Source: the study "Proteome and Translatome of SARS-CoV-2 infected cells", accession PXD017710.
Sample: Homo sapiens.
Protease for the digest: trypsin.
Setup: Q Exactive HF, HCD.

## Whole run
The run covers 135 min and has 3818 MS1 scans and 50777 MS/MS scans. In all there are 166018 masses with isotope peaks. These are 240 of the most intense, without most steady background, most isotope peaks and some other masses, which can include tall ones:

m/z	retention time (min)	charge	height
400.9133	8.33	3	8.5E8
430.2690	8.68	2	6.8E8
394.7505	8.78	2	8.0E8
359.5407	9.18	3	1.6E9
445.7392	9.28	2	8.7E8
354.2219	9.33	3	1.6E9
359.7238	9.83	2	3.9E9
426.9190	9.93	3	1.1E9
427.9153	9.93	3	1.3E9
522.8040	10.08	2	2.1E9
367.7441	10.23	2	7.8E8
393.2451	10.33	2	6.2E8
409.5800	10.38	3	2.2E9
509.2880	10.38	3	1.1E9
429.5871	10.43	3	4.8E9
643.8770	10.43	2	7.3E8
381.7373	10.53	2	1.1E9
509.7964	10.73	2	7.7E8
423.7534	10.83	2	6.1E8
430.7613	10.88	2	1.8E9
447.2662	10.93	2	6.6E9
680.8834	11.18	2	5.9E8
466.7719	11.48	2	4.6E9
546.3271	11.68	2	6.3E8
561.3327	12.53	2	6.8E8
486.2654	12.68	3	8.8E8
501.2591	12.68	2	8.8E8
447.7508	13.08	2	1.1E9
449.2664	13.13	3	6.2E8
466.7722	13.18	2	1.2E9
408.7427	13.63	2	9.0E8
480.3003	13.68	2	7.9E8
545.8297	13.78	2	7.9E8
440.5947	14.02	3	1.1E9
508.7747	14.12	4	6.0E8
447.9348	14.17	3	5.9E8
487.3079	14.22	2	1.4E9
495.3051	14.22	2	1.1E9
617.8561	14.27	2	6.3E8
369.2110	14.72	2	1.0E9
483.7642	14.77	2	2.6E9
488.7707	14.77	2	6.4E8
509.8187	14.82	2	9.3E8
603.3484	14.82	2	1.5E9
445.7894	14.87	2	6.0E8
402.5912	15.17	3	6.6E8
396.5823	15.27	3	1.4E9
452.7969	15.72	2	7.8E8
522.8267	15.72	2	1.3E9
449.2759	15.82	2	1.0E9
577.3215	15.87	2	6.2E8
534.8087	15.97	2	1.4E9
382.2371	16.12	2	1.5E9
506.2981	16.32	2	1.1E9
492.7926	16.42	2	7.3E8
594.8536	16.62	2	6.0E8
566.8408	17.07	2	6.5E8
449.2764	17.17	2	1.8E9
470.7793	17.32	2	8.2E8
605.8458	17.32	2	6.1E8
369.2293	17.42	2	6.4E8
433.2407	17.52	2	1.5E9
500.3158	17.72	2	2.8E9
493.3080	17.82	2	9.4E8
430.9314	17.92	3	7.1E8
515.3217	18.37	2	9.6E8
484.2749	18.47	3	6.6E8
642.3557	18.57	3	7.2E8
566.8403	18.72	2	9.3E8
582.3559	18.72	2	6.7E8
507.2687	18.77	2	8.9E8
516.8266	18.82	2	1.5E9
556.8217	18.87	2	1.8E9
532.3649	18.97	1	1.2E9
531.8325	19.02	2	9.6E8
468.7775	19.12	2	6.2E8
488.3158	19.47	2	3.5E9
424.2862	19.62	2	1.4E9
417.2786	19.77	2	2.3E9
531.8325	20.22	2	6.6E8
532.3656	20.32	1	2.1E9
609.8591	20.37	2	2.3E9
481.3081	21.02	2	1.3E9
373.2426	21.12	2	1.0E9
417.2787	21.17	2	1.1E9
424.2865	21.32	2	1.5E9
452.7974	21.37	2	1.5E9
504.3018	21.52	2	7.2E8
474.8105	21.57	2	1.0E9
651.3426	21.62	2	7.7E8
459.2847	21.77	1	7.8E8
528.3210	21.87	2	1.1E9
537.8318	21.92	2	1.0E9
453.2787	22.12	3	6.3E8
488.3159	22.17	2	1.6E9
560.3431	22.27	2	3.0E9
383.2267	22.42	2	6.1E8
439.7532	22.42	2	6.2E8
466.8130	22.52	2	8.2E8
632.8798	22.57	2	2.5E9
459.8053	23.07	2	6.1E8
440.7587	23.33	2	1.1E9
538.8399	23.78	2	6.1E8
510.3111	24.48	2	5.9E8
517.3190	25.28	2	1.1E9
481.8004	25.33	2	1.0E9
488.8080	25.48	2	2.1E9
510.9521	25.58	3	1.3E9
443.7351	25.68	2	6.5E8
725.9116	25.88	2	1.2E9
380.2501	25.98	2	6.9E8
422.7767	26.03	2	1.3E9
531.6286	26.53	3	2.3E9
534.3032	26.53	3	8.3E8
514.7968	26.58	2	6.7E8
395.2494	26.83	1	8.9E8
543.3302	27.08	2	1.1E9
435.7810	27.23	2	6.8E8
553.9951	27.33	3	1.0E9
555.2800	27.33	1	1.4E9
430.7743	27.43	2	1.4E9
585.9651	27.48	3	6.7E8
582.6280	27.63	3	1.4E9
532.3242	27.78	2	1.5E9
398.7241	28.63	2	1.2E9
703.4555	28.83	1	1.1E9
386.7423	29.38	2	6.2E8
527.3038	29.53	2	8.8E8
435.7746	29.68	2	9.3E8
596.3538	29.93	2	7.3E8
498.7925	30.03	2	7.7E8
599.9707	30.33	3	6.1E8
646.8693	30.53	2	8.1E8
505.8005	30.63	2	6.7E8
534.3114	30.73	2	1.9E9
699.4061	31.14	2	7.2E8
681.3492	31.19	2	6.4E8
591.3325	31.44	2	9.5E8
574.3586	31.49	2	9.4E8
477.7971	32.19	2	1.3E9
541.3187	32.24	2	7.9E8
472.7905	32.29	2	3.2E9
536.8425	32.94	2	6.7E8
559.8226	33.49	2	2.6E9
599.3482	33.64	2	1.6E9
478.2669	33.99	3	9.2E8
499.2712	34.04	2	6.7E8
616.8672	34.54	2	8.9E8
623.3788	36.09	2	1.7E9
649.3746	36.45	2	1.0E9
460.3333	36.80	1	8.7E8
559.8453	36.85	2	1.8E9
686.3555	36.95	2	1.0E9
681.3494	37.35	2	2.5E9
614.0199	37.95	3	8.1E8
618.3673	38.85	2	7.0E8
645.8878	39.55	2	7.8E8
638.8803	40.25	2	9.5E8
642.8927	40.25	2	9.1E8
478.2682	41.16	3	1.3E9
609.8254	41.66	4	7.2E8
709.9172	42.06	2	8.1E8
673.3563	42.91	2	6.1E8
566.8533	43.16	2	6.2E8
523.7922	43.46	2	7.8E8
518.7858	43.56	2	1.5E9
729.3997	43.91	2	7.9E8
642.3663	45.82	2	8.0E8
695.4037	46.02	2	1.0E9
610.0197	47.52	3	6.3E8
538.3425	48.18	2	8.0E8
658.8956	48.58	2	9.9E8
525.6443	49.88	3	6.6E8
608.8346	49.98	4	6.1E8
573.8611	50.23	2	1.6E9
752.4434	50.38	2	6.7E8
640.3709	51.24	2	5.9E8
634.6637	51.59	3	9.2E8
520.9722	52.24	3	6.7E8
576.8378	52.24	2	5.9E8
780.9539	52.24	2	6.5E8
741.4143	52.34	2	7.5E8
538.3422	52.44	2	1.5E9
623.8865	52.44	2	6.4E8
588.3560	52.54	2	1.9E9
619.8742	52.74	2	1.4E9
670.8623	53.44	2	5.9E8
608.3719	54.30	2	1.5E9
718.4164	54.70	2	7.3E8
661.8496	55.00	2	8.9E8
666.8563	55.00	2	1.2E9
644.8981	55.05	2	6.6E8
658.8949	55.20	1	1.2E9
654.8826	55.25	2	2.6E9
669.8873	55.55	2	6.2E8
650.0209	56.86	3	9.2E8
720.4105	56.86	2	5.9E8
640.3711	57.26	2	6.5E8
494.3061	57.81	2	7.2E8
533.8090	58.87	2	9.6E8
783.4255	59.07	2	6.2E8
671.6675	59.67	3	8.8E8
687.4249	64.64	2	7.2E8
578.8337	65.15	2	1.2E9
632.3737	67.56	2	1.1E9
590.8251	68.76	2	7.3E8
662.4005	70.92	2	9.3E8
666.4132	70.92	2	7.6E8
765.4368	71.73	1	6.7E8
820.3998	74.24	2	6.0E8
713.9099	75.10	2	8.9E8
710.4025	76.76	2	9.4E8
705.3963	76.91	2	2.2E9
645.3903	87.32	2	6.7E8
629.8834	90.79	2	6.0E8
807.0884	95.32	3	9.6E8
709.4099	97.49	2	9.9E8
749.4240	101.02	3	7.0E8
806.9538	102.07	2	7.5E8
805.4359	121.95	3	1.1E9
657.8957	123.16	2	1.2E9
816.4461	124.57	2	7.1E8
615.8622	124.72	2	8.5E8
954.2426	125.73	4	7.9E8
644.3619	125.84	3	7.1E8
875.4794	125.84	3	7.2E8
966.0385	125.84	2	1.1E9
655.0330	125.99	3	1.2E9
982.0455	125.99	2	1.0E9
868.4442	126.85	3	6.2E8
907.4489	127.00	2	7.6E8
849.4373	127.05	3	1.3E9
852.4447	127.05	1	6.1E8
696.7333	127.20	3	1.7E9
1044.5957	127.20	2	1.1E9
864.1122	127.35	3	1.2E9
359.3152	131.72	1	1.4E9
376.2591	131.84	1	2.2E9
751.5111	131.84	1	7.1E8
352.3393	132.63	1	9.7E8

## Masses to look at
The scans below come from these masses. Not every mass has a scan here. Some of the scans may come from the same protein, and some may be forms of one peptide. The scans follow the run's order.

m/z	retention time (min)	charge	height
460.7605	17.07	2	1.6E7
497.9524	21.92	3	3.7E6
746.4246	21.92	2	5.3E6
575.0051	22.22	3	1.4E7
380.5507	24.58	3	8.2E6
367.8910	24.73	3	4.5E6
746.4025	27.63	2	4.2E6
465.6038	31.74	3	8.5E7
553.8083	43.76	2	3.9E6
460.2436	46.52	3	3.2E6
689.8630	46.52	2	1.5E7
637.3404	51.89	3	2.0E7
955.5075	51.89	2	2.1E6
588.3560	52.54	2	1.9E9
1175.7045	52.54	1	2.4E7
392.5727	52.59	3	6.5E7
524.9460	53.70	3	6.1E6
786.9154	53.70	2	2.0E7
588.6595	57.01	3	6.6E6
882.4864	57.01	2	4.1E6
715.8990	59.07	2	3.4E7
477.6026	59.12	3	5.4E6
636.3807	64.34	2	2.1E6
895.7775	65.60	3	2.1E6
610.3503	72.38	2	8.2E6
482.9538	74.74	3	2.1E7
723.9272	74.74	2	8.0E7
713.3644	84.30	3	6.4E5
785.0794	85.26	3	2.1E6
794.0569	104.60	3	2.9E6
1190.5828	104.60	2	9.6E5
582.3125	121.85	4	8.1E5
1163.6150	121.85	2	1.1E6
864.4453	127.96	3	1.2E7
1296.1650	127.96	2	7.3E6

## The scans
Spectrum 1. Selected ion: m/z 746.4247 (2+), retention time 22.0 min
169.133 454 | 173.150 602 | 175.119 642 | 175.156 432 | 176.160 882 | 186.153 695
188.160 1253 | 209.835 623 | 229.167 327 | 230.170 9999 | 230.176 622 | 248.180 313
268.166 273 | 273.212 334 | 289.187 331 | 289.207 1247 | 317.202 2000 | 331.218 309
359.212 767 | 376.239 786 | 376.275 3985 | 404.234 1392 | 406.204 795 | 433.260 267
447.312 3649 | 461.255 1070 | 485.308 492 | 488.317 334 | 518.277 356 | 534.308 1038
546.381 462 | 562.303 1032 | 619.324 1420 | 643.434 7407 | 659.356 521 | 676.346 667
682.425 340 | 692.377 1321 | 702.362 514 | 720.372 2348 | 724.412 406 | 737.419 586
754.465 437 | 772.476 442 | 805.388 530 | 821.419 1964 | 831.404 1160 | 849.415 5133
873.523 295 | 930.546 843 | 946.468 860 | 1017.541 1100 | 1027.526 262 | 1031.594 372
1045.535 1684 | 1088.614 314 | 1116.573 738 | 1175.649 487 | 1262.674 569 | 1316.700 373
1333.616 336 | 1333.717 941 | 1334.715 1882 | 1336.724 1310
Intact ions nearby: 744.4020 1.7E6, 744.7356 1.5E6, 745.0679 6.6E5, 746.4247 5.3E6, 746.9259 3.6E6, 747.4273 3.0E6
Peak labels: 376.275 y1 | 447.312 y2 | 546.381 y3 | 643.434 y4 | 772.476 y5 | 873.523 y6 | 930.546 y7 | 1031.594 y8 | 1088.614 y9 | 1175.649 y10 | 317.202 b1 | 404.234 b2 | 461.255 b3 | 562.303 b4 | 619.324 b5 | 720.372 b6 | 849.415 b7 | 946.468 b8 | 1045.535 b9 | 1116.573 b10 | 754.465 y5-H2O | 702.362 b6-H2O | 831.404 b7-H2O | 1027.526 b9-H2O | 289.207 a1 | 376.239 a2 | 433.260 a3 | 534.308 a4 | 692.377 a6 | 821.419 a7 | 1017.541 a9 | 737.419 precursor-H2O(2+) | 268.166 internal PVA | 230.170 intact tag
Putative peptide: (tmt)-SSGTGTEPVAK(tmt) (0.99)

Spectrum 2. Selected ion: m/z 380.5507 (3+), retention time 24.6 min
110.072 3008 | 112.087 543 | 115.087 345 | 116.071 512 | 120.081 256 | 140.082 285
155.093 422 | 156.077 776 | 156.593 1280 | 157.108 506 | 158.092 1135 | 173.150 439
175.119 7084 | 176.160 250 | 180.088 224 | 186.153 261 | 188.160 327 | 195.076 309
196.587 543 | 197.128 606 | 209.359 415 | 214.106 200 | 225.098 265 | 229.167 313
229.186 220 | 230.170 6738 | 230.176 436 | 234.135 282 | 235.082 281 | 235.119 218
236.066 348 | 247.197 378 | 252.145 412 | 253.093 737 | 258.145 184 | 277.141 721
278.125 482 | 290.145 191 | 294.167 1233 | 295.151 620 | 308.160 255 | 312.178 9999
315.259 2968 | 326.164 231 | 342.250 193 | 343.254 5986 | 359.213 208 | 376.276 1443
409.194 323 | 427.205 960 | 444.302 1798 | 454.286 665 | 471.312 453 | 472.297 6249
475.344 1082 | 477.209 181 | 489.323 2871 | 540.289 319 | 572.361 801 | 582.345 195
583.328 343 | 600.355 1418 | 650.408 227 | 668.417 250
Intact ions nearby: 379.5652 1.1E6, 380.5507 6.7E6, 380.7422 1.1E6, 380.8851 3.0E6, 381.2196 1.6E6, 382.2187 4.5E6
Peak labels: 175.119 y1 | 312.178 y2 | 156.593 y2(2+) | 427.205 y3 | 214.106 y3(2+) | 540.289 y4 | 343.254 b1 | 472.297 b2 | 600.355 b3 | 157.108 y1-H2O | 158.092 y1-NH3 | 294.167 y2-H2O | 295.151 y2-NH3 | 409.194 y3-H2O | 326.164 y5-NH3(2+) | 454.286 b2-H2O | 582.345 b3-H2O | 583.328 b3-NH3 | 315.259 a1 | 444.302 a2 | 572.361 a3 | 225.098 internal DH-CO | 253.093 internal DH | 110.072 imm H | 112.087 imm R-NH3 | 230.170 intact tag
Putative peptide: (tmt)-LEQLDHR (0.99)

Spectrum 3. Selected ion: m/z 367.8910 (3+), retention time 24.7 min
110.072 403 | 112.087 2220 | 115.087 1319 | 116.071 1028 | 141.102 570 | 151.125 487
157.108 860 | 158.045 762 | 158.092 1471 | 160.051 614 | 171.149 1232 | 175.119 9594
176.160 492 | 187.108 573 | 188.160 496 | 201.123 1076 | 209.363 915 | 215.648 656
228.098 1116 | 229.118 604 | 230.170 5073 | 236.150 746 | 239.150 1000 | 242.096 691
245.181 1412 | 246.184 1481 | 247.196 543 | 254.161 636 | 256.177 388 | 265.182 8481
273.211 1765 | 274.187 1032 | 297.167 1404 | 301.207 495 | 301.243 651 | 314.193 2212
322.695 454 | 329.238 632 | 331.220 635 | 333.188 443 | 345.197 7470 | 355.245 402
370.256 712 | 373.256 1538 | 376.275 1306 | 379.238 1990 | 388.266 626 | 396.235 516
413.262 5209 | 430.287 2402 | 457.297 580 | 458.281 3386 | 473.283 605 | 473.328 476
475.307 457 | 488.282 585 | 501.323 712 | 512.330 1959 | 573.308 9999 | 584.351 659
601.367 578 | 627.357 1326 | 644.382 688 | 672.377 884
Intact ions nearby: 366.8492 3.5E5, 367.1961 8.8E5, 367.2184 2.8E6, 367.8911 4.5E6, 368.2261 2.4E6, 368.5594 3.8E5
Peak labels: 175.119 y1 | 331.220 y2 | 430.287 y3 | 215.648 y3(2+) | 265.182 y4(2+) | 644.382 y5 | 322.695 y5(2+) | 379.238 y6(2+) | 345.197 b1 | 458.281 b2 | 573.308 b3 | 672.377 b4 | 157.108 y1-H2O | 158.092 y1-NH3 | 314.193 y2-NH3 | 413.262 y3-NH3 | 512.330 y4-NH3 | 627.357 y5-NH3 | 201.123 internal LD-CO | 229.118 internal LD | 256.177 internal VR | 355.245 internal VVR | 112.087 imm R-NH3 | 230.170 intact tag
Putative peptide: (tmt)-DLDVVRR (0.99)

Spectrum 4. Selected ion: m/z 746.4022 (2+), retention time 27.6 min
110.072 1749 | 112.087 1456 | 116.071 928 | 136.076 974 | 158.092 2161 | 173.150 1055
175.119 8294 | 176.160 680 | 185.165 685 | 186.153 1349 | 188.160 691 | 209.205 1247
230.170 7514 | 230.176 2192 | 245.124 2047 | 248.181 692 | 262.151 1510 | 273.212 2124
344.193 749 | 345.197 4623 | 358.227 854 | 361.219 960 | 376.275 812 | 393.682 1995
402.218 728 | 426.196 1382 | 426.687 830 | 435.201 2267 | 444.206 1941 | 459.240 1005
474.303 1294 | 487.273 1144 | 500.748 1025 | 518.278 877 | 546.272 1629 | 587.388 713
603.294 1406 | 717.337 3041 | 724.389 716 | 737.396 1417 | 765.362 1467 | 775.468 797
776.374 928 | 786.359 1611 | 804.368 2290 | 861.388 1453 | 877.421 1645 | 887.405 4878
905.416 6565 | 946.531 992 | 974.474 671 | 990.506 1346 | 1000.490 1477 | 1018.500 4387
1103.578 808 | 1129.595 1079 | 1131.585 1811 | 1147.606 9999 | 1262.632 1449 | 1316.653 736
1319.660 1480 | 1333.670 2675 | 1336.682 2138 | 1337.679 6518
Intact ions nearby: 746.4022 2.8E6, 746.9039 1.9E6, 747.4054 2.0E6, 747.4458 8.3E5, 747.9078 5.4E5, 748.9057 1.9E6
Peak labels: 175.119 y1 | 262.151 y2 | 361.219 y3 | 474.303 y4 | 587.388 y5 | 775.468 y7 | 946.531 y9 | 1147.606 y12 | 345.197 b1 | 402.218 b2 | 459.240 b3 | 546.272 b4 | 603.294 b5 | 717.337 b6 | 804.368 b7 | 905.416 b8 | 1018.500 b9 | 1131.585 b10 | 158.092 y1-NH3 | 245.124 y2-NH3 | 344.193 y3-NH3 | 1129.595 y12-H2O | 786.359 b7-H2O | 887.405 b8-H2O | 1000.490 b9-H2O | 518.278 a4 | 776.374 a7 | 877.421 a8 | 990.506 a9 | 737.396 precursor-H2O(2+) | 112.087 imm R-NH3 | 230.170 intact tag
Putative peptide: (tmt)-DGGSGNSTIIVSR (0.99)

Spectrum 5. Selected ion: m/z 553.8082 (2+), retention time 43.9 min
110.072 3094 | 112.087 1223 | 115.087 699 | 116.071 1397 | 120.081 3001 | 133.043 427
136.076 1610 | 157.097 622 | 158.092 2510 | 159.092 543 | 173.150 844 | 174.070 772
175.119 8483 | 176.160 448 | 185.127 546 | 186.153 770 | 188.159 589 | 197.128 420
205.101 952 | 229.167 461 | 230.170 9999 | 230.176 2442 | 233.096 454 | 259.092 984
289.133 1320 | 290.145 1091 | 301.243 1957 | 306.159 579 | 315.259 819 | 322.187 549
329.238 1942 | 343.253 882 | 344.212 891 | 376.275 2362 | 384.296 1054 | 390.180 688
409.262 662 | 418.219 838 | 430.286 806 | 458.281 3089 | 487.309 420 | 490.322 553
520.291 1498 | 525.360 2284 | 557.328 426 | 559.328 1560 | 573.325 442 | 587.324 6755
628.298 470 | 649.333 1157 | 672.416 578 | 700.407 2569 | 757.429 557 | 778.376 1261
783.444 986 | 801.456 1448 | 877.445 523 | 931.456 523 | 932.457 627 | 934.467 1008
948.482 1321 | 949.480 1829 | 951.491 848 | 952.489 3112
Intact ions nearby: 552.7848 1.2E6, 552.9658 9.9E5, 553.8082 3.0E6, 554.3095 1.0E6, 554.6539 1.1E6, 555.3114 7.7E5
Peak labels: 175.119 y1 | 306.159 y2 | 520.291 y4 | 649.333 y5 | 778.376 y6 | 329.238 b1 | 458.281 b2 | 587.324 b3 | 700.407 b4 | 801.456 b5 | 158.092 y1-NH3 | 289.133 y2-NH3 | 390.180 y3-NH3 | 783.444 b5-H2O | 301.243 a1 | 430.286 a2 | 559.328 a3 | 672.416 a4 | 205.101 internal TM-CO | 233.096 internal TM | 259.092 internal EE | 112.087 imm R-NH3 | 230.170 intact tag
Putative peptide: (tmt)-VEEITMR (0.99)

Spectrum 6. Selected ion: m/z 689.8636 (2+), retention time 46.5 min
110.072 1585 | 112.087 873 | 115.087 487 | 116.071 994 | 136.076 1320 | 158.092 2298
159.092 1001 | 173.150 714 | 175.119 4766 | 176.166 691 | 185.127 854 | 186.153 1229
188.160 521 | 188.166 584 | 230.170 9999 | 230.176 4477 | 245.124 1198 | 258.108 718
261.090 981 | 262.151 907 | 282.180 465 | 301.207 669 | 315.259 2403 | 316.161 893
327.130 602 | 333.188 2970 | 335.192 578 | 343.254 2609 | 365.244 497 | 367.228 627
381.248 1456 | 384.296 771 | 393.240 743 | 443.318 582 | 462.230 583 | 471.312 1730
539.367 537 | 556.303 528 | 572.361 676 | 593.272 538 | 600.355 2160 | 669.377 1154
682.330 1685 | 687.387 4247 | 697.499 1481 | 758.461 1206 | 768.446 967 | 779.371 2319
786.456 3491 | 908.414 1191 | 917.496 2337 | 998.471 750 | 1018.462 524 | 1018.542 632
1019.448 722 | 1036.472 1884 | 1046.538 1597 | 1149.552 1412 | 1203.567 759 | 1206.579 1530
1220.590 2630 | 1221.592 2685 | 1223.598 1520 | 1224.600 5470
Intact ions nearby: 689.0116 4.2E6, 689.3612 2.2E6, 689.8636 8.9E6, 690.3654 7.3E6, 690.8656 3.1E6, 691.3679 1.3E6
Peak labels: 175.119 y1 | 262.151 y2 | 333.188 y3 | 462.230 y4 | 593.272 y5 | 779.371 y7 | 908.414 y8 | 1036.472 y9 | 343.254 b1 | 471.312 b2 | 600.355 b3 | 687.387 b4 | 786.456 b5 | 917.496 b6 | 1046.538 b7 | 158.092 y1-NH3 | 245.124 y2-NH3 | 316.161 y3-NH3 | 1018.462 y9-H2O | 1019.448 y9-NH3 | 669.377 b4-H2O | 768.446 b5-H2O | 315.259 a1 | 443.318 a2 | 572.361 a3 | 758.461 a5 | 1018.542 a7 | 258.108 internal QE | 261.090 internal ME | 112.087 imm R-NH3 | 230.170 intact tag
Putative peptide: (tmt)-LQESVMEASR (0.99)

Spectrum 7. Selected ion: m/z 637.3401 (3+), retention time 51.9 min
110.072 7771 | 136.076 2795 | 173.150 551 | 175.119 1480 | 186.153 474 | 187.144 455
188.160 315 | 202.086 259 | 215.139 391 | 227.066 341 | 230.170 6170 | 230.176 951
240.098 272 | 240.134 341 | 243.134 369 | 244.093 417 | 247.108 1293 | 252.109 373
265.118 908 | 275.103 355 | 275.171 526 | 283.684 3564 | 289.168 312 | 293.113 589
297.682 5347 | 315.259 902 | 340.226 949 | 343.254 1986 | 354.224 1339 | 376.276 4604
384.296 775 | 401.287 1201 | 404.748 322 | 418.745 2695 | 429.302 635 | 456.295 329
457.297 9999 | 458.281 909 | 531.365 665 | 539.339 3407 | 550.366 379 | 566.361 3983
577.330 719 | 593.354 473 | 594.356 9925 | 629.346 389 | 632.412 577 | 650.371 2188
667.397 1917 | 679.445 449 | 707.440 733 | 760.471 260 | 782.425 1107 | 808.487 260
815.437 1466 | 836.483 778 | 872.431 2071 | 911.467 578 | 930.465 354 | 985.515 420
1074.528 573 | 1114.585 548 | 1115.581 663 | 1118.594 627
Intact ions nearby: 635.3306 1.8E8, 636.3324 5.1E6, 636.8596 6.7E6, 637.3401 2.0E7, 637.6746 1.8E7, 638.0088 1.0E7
Peak labels: 376.276 y1 | 539.339 y2 | 667.397 y3 | 782.425 y4 | 911.467 y5 | 1074.528 y6 | 343.254 b1 | 457.297 b2 | 594.356 b3 | 297.682 b3(2+) | 707.440 b4 | 354.224 b4(2+) | 836.483 b5 | 418.745 b5(2+) | 650.371 y3-NH3 | 577.330 b3-NH3 | 289.168 b3-NH3(2+) | 315.259 a1 | 429.302 a2 | 566.361 a3 | 679.445 a4 | 808.487 a5 | 215.139 internal LE-CO | 243.134 internal LE | 244.093 internal DQ | 252.109 internal NH | 265.118 internal EY-CO | 275.103 internal EY-H2O | 293.113 internal EY | 110.072 imm H | 136.076 imm Y | 230.170 intact tag
Putative peptide: (tmt)-INHLEYEDQYK(tmt) (0.99)
Probable second peptide in the scan: (tmt)-LDGNQDLIR (2+), giving 175.119 y1 | 401.287 y3 | 458.281 b2 | 629.346 b4 | 815.437 y7 | 872.431 b6 | 930.465 y8 | 985.515 b7

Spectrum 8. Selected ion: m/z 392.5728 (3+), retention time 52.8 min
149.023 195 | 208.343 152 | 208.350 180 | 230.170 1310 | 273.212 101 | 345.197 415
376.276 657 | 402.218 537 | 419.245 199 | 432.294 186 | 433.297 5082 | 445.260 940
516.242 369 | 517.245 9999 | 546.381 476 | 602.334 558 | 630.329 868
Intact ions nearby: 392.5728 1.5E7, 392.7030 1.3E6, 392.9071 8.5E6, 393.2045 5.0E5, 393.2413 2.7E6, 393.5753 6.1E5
Peak labels: 376.276 y1 | 433.297 y2 | 546.381 y3 | 345.197 b1 | 402.218 b2 | 517.245 b3 | 630.329 b4 | 602.334 a4 | 230.170 intact tag
Putative peptide: (tmt)-DGDILGK(tmt) (0.99)

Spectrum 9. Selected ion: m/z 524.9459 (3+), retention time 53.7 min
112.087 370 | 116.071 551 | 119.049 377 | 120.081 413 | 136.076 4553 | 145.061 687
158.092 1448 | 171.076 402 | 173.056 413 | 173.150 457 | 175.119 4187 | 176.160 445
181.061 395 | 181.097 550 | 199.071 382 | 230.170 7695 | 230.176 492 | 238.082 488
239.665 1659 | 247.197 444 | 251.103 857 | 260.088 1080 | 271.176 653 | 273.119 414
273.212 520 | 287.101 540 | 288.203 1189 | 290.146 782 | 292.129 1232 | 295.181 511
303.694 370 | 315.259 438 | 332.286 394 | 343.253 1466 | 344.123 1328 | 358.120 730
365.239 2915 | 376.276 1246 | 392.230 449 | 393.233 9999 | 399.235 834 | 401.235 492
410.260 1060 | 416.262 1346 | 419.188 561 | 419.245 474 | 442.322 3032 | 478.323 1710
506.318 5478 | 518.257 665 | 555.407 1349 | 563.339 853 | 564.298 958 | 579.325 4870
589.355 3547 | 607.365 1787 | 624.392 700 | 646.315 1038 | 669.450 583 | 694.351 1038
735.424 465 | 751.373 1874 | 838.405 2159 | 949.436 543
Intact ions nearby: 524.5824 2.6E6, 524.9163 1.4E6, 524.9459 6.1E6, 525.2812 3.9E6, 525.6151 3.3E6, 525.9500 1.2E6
Peak labels: 175.119 y1 | 288.203 y2 | 416.262 y3 | 579.325 y4 | 694.351 y5 | 751.373 y6 | 838.405 y7 | 393.233 b1 | 506.318 b2 | 607.365 b3 | 735.424 b4 | 158.092 y1-NH3 | 271.176 y2-NH3 | 399.235 y3-NH3 | 949.436 y8-NH3 | 589.355 b3-H2O | 365.239 a1 | 478.323 a2 | 145.061 internal SG | 173.056 internal GD | 260.088 internal SGD | 273.119 internal QSG | 292.129 internal YQ | 112.087 imm R-NH3 | 136.076 imm Y | 230.170 intact tag
Putative peptide: (tmt)-YITQSGDYQLR (0.99)

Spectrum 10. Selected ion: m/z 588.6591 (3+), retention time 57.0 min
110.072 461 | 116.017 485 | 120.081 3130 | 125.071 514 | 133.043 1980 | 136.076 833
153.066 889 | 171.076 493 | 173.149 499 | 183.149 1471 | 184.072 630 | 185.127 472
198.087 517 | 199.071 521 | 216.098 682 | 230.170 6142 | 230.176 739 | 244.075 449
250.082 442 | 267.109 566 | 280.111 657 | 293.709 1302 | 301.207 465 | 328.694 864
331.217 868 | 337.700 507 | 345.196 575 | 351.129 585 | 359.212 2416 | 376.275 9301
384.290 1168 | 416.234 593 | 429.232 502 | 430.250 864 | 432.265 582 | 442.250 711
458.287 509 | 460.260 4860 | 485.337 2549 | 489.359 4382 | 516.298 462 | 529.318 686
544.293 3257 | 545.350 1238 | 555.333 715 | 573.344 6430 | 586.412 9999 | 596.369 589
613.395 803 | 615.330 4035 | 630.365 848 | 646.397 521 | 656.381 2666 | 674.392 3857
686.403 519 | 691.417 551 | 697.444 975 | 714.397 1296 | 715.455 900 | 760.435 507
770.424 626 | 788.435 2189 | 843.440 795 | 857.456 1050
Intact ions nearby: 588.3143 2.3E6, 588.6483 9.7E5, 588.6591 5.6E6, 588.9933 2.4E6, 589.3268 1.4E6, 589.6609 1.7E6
Peak labels: 376.275 y1 | 489.359 y2 | 586.412 y3 | 293.709 y3(2+) | 715.455 y4 | 359.212 b1 | 460.260 b2 | 573.344 b3 | 674.392 b4 | 788.435 b5 | 697.444 y4-H2O | 442.250 b2-H2O | 555.333 b3-H2O | 656.381 b4-H2O | 770.424 b5-H2O | 331.217 a1 | 432.265 a2 | 545.350 a3 | 646.397 a4 | 760.435 a5 | 198.087 internal TN-H2O | 216.098 internal TN | 133.043 imm C(cam) | 230.170 intact tag
Putative peptide: (tmt)-ETLTNC(cam)TEPLK(tmt) (0.99)

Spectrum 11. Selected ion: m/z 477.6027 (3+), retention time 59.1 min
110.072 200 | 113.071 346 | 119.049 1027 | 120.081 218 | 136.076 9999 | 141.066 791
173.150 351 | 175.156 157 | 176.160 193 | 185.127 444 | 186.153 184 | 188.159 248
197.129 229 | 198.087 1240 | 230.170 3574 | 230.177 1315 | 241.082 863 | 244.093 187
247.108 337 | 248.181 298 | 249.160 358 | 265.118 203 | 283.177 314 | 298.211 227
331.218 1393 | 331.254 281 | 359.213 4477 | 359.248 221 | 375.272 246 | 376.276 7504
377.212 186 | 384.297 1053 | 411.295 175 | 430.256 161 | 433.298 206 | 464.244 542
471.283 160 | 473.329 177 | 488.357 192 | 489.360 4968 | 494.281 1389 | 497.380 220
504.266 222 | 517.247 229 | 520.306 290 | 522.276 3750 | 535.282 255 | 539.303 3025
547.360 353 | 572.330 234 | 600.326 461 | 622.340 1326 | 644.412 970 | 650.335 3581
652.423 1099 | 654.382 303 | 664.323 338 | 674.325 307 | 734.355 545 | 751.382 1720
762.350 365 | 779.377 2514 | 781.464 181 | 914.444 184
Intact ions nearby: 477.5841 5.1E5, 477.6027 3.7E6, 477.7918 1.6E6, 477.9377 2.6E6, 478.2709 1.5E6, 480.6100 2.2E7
Peak labels: 376.276 y1 | 489.360 y2 | 652.423 y3 | 781.464 y4 | 359.213 b1 | 522.276 b2 | 650.335 b3 | 779.377 b4 | 359.248 y1-NH3 | 504.266 b2-H2O | 762.350 b4-NH3 | 331.218 a1 | 494.281 a2 | 622.340 a3 | 751.382 a4 | 136.076 imm Y | 230.170 intact tag
Putative peptide: (tmt)-EYQEYLK(tmt) (0.99)

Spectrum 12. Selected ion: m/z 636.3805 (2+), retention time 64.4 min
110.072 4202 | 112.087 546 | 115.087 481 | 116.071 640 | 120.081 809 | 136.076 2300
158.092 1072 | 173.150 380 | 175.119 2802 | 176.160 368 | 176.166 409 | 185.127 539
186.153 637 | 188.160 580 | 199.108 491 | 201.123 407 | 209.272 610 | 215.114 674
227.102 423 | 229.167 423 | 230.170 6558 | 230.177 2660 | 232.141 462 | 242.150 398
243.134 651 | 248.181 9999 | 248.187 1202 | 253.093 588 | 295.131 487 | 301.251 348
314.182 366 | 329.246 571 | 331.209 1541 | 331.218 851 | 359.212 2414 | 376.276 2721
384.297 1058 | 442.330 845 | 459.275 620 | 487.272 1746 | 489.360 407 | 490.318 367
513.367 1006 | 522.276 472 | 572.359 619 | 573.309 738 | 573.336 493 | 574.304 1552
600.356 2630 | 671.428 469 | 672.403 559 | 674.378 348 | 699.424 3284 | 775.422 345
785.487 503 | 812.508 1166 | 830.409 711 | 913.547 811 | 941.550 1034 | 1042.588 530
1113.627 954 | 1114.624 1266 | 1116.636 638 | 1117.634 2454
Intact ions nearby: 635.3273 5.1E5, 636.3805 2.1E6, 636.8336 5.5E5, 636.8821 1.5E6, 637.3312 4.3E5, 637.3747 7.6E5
Peak labels: 175.119 y1 | 232.141 y2 | 331.209 y3 | 573.336 y5 | 672.403 y6 | 785.487 y7 | 913.547 y8 | 359.212 b1 | 487.272 b2 | 600.356 b3 | 699.424 b4 | 812.508 b5 | 941.550 b6 | 158.092 y1-NH3 | 215.114 y2-NH3 | 314.182 y3-NH3 | 331.218 a1 | 459.275 a2 | 572.359 a3 | 671.428 a4 | 112.087 imm R-NH3 | 230.170 intact tag
Putative peptide: (tmt)-EQLVIEVGR (0.99)

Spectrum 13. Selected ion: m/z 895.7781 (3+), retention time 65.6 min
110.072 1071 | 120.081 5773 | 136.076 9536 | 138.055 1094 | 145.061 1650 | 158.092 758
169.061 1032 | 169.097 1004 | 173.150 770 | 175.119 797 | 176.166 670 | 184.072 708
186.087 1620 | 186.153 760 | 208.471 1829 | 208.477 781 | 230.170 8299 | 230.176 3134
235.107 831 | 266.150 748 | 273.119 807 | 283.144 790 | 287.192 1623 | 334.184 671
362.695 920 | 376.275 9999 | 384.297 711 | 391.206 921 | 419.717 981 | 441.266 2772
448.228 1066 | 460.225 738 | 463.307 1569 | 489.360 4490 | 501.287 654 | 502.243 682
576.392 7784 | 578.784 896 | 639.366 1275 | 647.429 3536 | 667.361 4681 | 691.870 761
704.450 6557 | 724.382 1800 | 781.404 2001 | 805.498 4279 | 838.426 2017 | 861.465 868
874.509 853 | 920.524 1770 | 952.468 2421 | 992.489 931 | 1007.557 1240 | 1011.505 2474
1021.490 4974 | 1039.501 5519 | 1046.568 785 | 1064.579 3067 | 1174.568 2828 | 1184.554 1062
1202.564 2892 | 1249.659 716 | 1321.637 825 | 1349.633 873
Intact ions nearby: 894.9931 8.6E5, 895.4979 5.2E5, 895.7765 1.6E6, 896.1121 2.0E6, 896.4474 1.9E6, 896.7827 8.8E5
Peak labels: 376.275 y1 | 489.360 y2 | 576.392 y3 | 647.429 y4 | 704.450 y5 | 805.498 y6 | 920.524 y7 | 1007.557 y8 | 1064.579 y9 | 1249.659 y11 | 287.192 b1 | 441.266 b3 | 667.361 b5 | 724.382 b6 | 781.404 b7 | 838.426 b8 | 952.468 b10 | 1039.501 b11 | 1202.564 b12 | 1349.633 b13 | 1046.568 y9-H2O | 1021.490 b11-H2O | 1184.554 b12-H2O | 639.366 a5 | 1011.505 a11 | 1174.568 a12 | 1321.637 a13 | 145.061 internal GS | 158.092 internal GQ-CO | 186.087 internal GQ | 235.107 internal FS | 273.119 internal SGQ | 120.081 imm F | 136.076 imm Y | 230.170 intact tag
Putative peptide: (tmt)-GPGPEGGGGGSYFSGQGSDTGASLK(tmt) (0.99)

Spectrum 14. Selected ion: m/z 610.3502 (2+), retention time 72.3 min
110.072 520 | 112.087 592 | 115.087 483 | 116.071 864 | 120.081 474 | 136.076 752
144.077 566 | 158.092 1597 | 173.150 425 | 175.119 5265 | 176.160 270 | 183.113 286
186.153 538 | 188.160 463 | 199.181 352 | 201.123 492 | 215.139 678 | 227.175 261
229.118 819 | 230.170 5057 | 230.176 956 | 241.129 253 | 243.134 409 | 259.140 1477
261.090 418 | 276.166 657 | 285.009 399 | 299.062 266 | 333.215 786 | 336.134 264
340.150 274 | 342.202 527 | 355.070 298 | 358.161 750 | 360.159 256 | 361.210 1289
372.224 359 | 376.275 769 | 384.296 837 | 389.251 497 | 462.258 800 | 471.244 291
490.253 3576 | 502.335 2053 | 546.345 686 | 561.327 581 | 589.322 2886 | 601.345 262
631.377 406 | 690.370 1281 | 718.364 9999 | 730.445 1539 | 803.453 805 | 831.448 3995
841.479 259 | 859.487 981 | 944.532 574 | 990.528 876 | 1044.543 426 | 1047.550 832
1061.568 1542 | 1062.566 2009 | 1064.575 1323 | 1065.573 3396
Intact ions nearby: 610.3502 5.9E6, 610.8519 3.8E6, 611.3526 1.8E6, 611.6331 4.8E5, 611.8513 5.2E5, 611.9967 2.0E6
Peak labels: 175.119 y1 | 276.166 y2 | 389.251 y3 | 502.335 y4 | 631.377 y5 | 730.445 y6 | 859.487 y7 | 361.210 b1 | 490.253 b2 | 589.322 b3 | 718.364 b4 | 831.448 b5 | 944.532 b6 | 158.092 y1-NH3 | 259.140 y2-NH3 | 372.224 y3-NH3 | 841.479 y7-H2O | 333.215 a1 | 462.258 a2 | 561.327 a3 | 690.370 a4 | 803.453 a5 | 601.345 precursor-H2O(2+) | 199.181 internal LI-CO | 201.123 internal EV-CO | 215.139 internal IT | 227.175 internal LI | 229.118 internal EV | 243.134 internal EL | 340.150 internal EVE-H2O | 342.202 internal VEL | 358.161 internal EVE | 471.244 internal EVEL | 112.087 imm R-NH3 | 230.170 intact tag
Putative peptide: (tmt)-MEVELITR (0.99)

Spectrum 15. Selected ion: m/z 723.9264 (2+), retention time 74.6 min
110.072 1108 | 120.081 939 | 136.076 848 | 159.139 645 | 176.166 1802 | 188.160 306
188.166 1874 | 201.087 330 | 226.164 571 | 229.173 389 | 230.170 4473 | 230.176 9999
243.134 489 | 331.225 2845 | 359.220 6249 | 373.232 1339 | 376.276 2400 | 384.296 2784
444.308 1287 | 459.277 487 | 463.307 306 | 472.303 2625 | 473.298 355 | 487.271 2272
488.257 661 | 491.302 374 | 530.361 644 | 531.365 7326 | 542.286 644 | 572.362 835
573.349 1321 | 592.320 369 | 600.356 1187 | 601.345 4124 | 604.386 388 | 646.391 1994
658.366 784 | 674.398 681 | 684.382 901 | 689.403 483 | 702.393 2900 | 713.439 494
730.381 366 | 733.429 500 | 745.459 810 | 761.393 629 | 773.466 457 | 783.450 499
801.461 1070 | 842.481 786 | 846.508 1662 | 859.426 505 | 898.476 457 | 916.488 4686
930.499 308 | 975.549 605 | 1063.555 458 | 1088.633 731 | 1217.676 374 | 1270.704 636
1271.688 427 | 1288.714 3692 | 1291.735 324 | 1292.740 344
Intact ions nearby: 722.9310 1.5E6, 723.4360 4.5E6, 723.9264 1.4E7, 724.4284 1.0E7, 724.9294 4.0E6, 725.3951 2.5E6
Peak labels: 376.276 y1 | 846.508 y5 | 1088.633 y7 | 359.220 b1 | 488.257 b2 | 601.345 b3 | 730.381 b4 | 859.426 b5 | 573.349 a3 | 230.170 intact tag
Putative peptide: (tmt)-EELEEVIK(tmt) (0.98)
Probable second peptide in the scan: (tmt)-EQIIELDK(tmt) (2+), giving 487.271 b2 | 491.302 y2 | 600.356 b3 | 604.386 y3 | 713.439 b4 | 733.429 y4 | 842.481 b5

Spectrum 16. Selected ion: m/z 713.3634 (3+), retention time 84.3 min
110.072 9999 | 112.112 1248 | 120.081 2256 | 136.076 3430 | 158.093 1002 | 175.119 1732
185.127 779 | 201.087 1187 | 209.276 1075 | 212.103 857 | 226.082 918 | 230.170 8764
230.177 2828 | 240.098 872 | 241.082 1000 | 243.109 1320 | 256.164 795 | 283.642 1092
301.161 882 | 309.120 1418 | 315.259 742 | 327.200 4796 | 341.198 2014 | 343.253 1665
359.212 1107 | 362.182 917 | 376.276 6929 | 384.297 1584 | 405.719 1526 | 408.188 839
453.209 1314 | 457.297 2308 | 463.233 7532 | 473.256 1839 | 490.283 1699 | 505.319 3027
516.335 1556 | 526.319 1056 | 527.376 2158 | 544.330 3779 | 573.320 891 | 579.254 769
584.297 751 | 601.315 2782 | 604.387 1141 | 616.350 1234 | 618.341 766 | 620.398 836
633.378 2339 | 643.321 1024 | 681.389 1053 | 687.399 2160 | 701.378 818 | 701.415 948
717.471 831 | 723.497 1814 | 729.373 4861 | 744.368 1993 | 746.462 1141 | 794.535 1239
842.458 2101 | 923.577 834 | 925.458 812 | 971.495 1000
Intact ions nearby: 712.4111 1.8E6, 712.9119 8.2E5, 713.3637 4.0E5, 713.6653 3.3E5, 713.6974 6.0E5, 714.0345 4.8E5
Peak labels: 175.119 y1 | 643.321 y5 | 744.368 y6 | 971.495 y8 | 343.253 b1 | 457.297 b2 | 544.330 b3 | 681.389 b4 | 341.198 b4(2+) | 405.719 b5(2+) | 925.458 b6 | 463.233 b6(2+) | 584.297 b8(2+) | 158.093 y1-NH3 | 362.182 y3-NH3 | 526.319 b3-H2O | 315.259 a1 | 516.335 a3 | 110.072 imm H | 120.081 imm F | 136.076 imm Y | 230.170 intact tag
Putative peptide: (tmt)-INSHEDLENLTTYGFR (0.99)

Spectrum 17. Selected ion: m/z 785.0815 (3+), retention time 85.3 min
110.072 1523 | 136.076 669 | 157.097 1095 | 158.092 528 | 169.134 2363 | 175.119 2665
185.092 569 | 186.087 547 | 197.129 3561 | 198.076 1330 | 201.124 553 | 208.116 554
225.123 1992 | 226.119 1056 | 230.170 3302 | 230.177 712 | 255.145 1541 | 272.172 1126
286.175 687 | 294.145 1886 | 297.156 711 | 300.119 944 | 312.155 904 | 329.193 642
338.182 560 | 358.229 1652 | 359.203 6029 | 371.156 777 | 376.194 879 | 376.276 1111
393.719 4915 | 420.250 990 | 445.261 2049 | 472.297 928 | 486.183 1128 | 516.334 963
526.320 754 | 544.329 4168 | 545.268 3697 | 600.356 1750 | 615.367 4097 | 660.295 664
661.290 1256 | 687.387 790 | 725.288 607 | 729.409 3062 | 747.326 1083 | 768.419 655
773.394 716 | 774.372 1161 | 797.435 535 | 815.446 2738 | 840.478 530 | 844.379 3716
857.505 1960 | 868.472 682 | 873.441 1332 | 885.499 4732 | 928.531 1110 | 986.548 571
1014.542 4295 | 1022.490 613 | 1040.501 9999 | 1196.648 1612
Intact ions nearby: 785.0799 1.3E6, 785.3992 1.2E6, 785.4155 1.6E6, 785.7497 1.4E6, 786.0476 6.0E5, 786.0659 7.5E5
Peak labels: 175.119 y1 | 272.172 y2 | 359.203 y3 | 545.268 y5 | 660.295 y6 | 747.326 y7 | 844.379 y8 | 1040.501 y10 | 358.229 b1 | 445.261 b2 | 544.329 b3 | 615.367 b4 | 729.409 b5 | 885.499 b7 | 1014.542 b8 | 158.092 y1-NH3 | 255.145 y2-NH3 | 1022.490 y10-H2O | 526.320 b3-H2O | 768.419 b6-H2O | 868.472 b7-NH3 | 1196.648 b10-H2O | 516.334 a3 | 857.505 a7 | 986.548 a8 | 157.097 internal GV | 169.134 internal VP-CO | 185.092 internal PS | 186.087 internal AN | 197.129 internal VP | 201.124 internal IS | 300.119 internal PSD | 371.156 internal PSDA | 486.183 internal PSDAD | 230.170 intact tag
Putative peptide: (tmt)-QSVANGVEISVPVPSDADSPR (0.99)

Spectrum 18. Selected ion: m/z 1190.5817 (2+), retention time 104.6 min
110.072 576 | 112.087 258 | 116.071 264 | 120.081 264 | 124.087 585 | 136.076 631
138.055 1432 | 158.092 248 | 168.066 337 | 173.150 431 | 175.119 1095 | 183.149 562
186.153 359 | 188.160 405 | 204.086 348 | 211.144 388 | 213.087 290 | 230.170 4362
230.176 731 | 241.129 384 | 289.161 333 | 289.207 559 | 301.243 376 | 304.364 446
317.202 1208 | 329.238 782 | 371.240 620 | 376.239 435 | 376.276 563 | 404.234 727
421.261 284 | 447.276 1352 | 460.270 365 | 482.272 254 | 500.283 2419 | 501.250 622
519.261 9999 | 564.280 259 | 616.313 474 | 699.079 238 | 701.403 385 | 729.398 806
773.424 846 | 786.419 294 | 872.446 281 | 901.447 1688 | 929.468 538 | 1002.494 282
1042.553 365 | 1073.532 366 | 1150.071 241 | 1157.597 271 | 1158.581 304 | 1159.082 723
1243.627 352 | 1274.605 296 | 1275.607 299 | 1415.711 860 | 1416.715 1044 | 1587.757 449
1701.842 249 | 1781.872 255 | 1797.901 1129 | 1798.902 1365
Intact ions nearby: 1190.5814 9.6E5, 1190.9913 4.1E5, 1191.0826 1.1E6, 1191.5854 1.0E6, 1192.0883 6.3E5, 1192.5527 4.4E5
Peak labels: 175.119 y1 | 564.280 y4 | 317.202 b1 | 404.234 b2 | 519.261 b3 | 616.313 b4 | 729.398 b5 | 786.419 b6 | 901.447 b7 | 1002.494 b8 | 1073.532 b9 | 1274.605 b11 | 1701.842 b16 | 158.092 y1-NH3 | 371.240 y3-CH4SO | 500.283 y4-CH4SO | 872.446 y8-CH4SO | 929.468 y9-CH4SO | 1042.553 y10-CH4SO | 1243.627 y12-CH4SO | 1415.711 y14-CH4SO | 1587.757 y16-CH4SO | 1797.901 y18-CH4SO | 501.250 b3-H2O | 289.207 a1 | 376.239 a2 | 701.403 a5 | 1158.581 precursor-CH4SO(2+) | 112.087 imm R-NH3 | 230.170 intact tag | 1159.082 precursor-CH4SO(2+)+i | 1275.607 b11+i | 1416.715 y14-CH4SO+i | 1798.902 y18-CH4SO+i
Putative peptide: (tmt)-SSDPLGDTASNLGSAVDELM(ox)R (0.99)

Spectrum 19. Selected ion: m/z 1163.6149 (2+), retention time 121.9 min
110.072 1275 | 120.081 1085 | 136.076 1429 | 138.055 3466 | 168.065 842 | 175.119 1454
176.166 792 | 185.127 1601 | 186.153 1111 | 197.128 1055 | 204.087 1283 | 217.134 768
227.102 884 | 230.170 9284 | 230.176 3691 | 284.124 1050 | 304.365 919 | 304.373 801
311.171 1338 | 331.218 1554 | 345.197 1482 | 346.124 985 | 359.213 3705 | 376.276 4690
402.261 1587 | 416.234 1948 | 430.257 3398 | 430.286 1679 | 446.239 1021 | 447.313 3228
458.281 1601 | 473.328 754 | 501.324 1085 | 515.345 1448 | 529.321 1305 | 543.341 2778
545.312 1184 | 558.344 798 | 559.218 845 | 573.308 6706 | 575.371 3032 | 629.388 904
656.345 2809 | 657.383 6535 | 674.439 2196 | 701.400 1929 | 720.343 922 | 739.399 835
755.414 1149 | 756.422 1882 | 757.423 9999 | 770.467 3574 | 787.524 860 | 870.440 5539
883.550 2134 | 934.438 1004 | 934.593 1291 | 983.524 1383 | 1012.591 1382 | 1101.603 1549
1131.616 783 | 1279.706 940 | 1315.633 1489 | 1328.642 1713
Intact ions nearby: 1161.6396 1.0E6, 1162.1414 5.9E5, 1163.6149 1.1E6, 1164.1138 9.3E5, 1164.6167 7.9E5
Peak labels: 376.276 y1 | 447.313 y2 | 575.371 y3 | 674.439 y4 | 787.524 y5 | 934.593 y6 | 1279.706 y9 | 359.213 b1 | 458.281 b2 | 573.308 b3 | 720.343 b4 | 934.438 b6 | 558.344 y3-NH3 | 656.345 b4-CH4SO | 755.414 b5-CH4SO | 870.440 b6-CH4SO | 983.524 b7-CH4SO | 1328.642 b10-CH4SO | 331.218 a1 | 430.286 a2 | 545.312 a3 | 1131.616 precursor-CH4SO(2+) | 346.124 internal TED | 120.081 imm F | 230.170 intact tag
Putative peptide: (tmt)-EVDM(ox)VDITEDFLVQAK(tmt) (0.99)

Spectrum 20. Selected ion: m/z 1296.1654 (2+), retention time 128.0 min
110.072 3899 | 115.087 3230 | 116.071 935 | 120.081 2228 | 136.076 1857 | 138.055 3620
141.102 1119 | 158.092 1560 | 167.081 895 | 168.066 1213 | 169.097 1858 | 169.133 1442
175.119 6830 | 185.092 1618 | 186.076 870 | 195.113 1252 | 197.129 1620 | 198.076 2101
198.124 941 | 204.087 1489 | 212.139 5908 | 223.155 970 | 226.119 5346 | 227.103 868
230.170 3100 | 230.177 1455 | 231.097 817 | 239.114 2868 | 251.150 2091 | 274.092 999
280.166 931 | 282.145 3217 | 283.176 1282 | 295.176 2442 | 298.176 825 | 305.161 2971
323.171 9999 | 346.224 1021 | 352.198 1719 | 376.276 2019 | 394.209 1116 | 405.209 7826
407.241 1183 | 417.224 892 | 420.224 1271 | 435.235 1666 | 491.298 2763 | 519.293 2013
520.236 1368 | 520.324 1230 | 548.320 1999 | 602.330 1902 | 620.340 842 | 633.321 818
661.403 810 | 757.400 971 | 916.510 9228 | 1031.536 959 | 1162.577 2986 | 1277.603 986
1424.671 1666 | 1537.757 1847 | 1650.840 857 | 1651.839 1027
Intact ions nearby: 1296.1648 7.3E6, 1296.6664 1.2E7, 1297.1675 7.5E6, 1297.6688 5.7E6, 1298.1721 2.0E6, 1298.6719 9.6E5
Peak labels: 175.119 y1 | 405.209 y3 | 520.236 y4 | 633.321 y5 | 916.510 y8 | 1031.536 y9 | 1162.577 y10 | 1277.603 y11 | 1424.671 y12 | 1537.757 y13 | 1650.840 y14 | 185.092 b2 | 282.145 b3 | 158.092 y1-NH3 | 167.081 b2-H2O | 280.166 internal PVT-H2O | 298.176 internal PVT | 323.171 internal PPQ | 352.198 internal THL | 394.209 internal APPQ | 420.224 internal PPQP | 435.235 internal PVTH | 519.293 internal PPQPV | 548.320 internal PVTHL | 620.340 internal PPQPVT | 661.403 internal PVTHLI | 110.072 imm H | 120.081 imm F | 1651.839 y14+i
Putative peptide: (ac)-AAPPQPVTHLIFDMDGLLLDTER (0.99)

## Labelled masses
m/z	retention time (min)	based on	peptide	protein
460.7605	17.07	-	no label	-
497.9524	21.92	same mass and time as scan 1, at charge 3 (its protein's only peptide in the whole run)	(tmt)-SSGTGTEPVAK(tmt)	AFTPH (rests on one peptide)
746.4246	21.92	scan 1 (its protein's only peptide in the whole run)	(tmt)-SSGTGTEPVAK(tmt)	AFTPH (rests on one peptide)
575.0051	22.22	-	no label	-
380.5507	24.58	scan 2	(tmt)-LEQLDHR	NELFB
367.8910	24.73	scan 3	(tmt)-DLDVVRR	NTMT1 (or a close relative)
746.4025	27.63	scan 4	(tmt)-DGGSGNSTIIVSR	HUWE1
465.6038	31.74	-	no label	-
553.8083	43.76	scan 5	(tmt)-VEEITMR	RAD21
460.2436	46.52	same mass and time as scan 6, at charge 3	(tmt)-LQESVMEASR	RAD21
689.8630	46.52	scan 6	(tmt)-LQESVMEASR	RAD21
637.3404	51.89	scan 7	(tmt)-INHLEYEDQYK(tmt)	RAD21
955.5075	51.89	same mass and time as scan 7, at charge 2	(tmt)-INHLEYEDQYK(tmt)	RAD21
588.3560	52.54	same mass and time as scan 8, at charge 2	(tmt)-DGDILGK(tmt)	HSPE1 (or a close relative)
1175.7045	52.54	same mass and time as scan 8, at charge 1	(tmt)-DGDILGK(tmt)	HSPE1 (or a close relative)
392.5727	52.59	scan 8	(tmt)-DGDILGK(tmt)	HSPE1 (or a close relative)
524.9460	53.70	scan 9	(tmt)-YITQSGDYQLR	AP1M2
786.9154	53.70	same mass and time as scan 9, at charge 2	(tmt)-YITQSGDYQLR	AP1M2
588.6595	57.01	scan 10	(tmt)-ETLTNC(cam)TEPLK(tmt)	NELFB
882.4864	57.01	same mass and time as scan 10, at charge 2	(tmt)-ETLTNC(cam)TEPLK(tmt)	NELFB
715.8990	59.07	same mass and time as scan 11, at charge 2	(tmt)-EYQEYLK(tmt)	RAMAC (or a close relative)
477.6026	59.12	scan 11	(tmt)-EYQEYLK(tmt)	RAMAC (or a close relative)
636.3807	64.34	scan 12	(tmt)-EQLVIEVGR	ASCC3
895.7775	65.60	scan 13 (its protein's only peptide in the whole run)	(tmt)-GPGPEGGGGGSYFSGQGSDTGASLK(tmt)	JUNB (rests on one peptide)
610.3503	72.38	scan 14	(tmt)-MEVELITR	NELFB
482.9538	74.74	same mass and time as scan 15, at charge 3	(tmt)-EELEEVIK(tmt)	PSMA5
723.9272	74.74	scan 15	(tmt)-EELEEVIK(tmt)	PSMA5
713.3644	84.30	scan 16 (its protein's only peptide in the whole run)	(tmt)-INSHEDLENLTTYGFR	PMS1 (rests on one peptide)
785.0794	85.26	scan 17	(tmt)-QSVANGVEISVPVPSDADSPR	AP1M2
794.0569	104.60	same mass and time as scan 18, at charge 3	(tmt)-SSDPLGDTASNLGSAVDELM(ox)R	HUWE1
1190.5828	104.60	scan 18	(tmt)-SSDPLGDTASNLGSAVDELM(ox)R	HUWE1
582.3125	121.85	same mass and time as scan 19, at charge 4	(tmt)-EVDM(ox)VDITEDFLVQAK(tmt)	NTMT1
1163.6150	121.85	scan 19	(tmt)-EVDM(ox)VDITEDFLVQAK(tmt)	NTMT1
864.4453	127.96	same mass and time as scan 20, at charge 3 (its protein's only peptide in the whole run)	(ac)-AAPPQPVTHLIFDMDGLLLDTER	PUDP (rests on one peptide)
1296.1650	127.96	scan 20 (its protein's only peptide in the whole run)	(ac)-AAPPQPVTHLIFDMDGLLLDTER	PUDP (rests on one peptide)

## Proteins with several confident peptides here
- Scans 2, 10 and 14: 3 peptides of Negative elongation factor B (NELFB, Q8WX92). These scans cover residues 18-28, 365-372 and 548-554 of its 580 residues.
- Scans 3 and 19: 2 peptides of N-terminal Xaa-Pro-Lys N-methyltransferase 1 (NTMT1, Q9BV86). These scans cover residues 86-101 and 186-192 of its 223 residues. 1 of the peptides could also come from a close relative.
- Scans 4 and 18: 2 peptides of E3 ubiquitin-protein ligase HUWE1 (HUWE1, Q7Z6Z7). These scans cover residues 648-668 and 2359-2371 of its 4374 residues.
- Scans 5, 6 and 7: 3 peptides of Double-strand-break repair protein rad21 homolog (RAD21, O60216). These scans cover residues 140-146, 206-216 and 451-460 of its 631 residues.
- Scans 9 and 17: 2 peptides of AP-1 complex subunit mu-2 (AP1M2, Q9Y6Q5). These scans cover residues 304-324 and 411-421 of its 423 residues.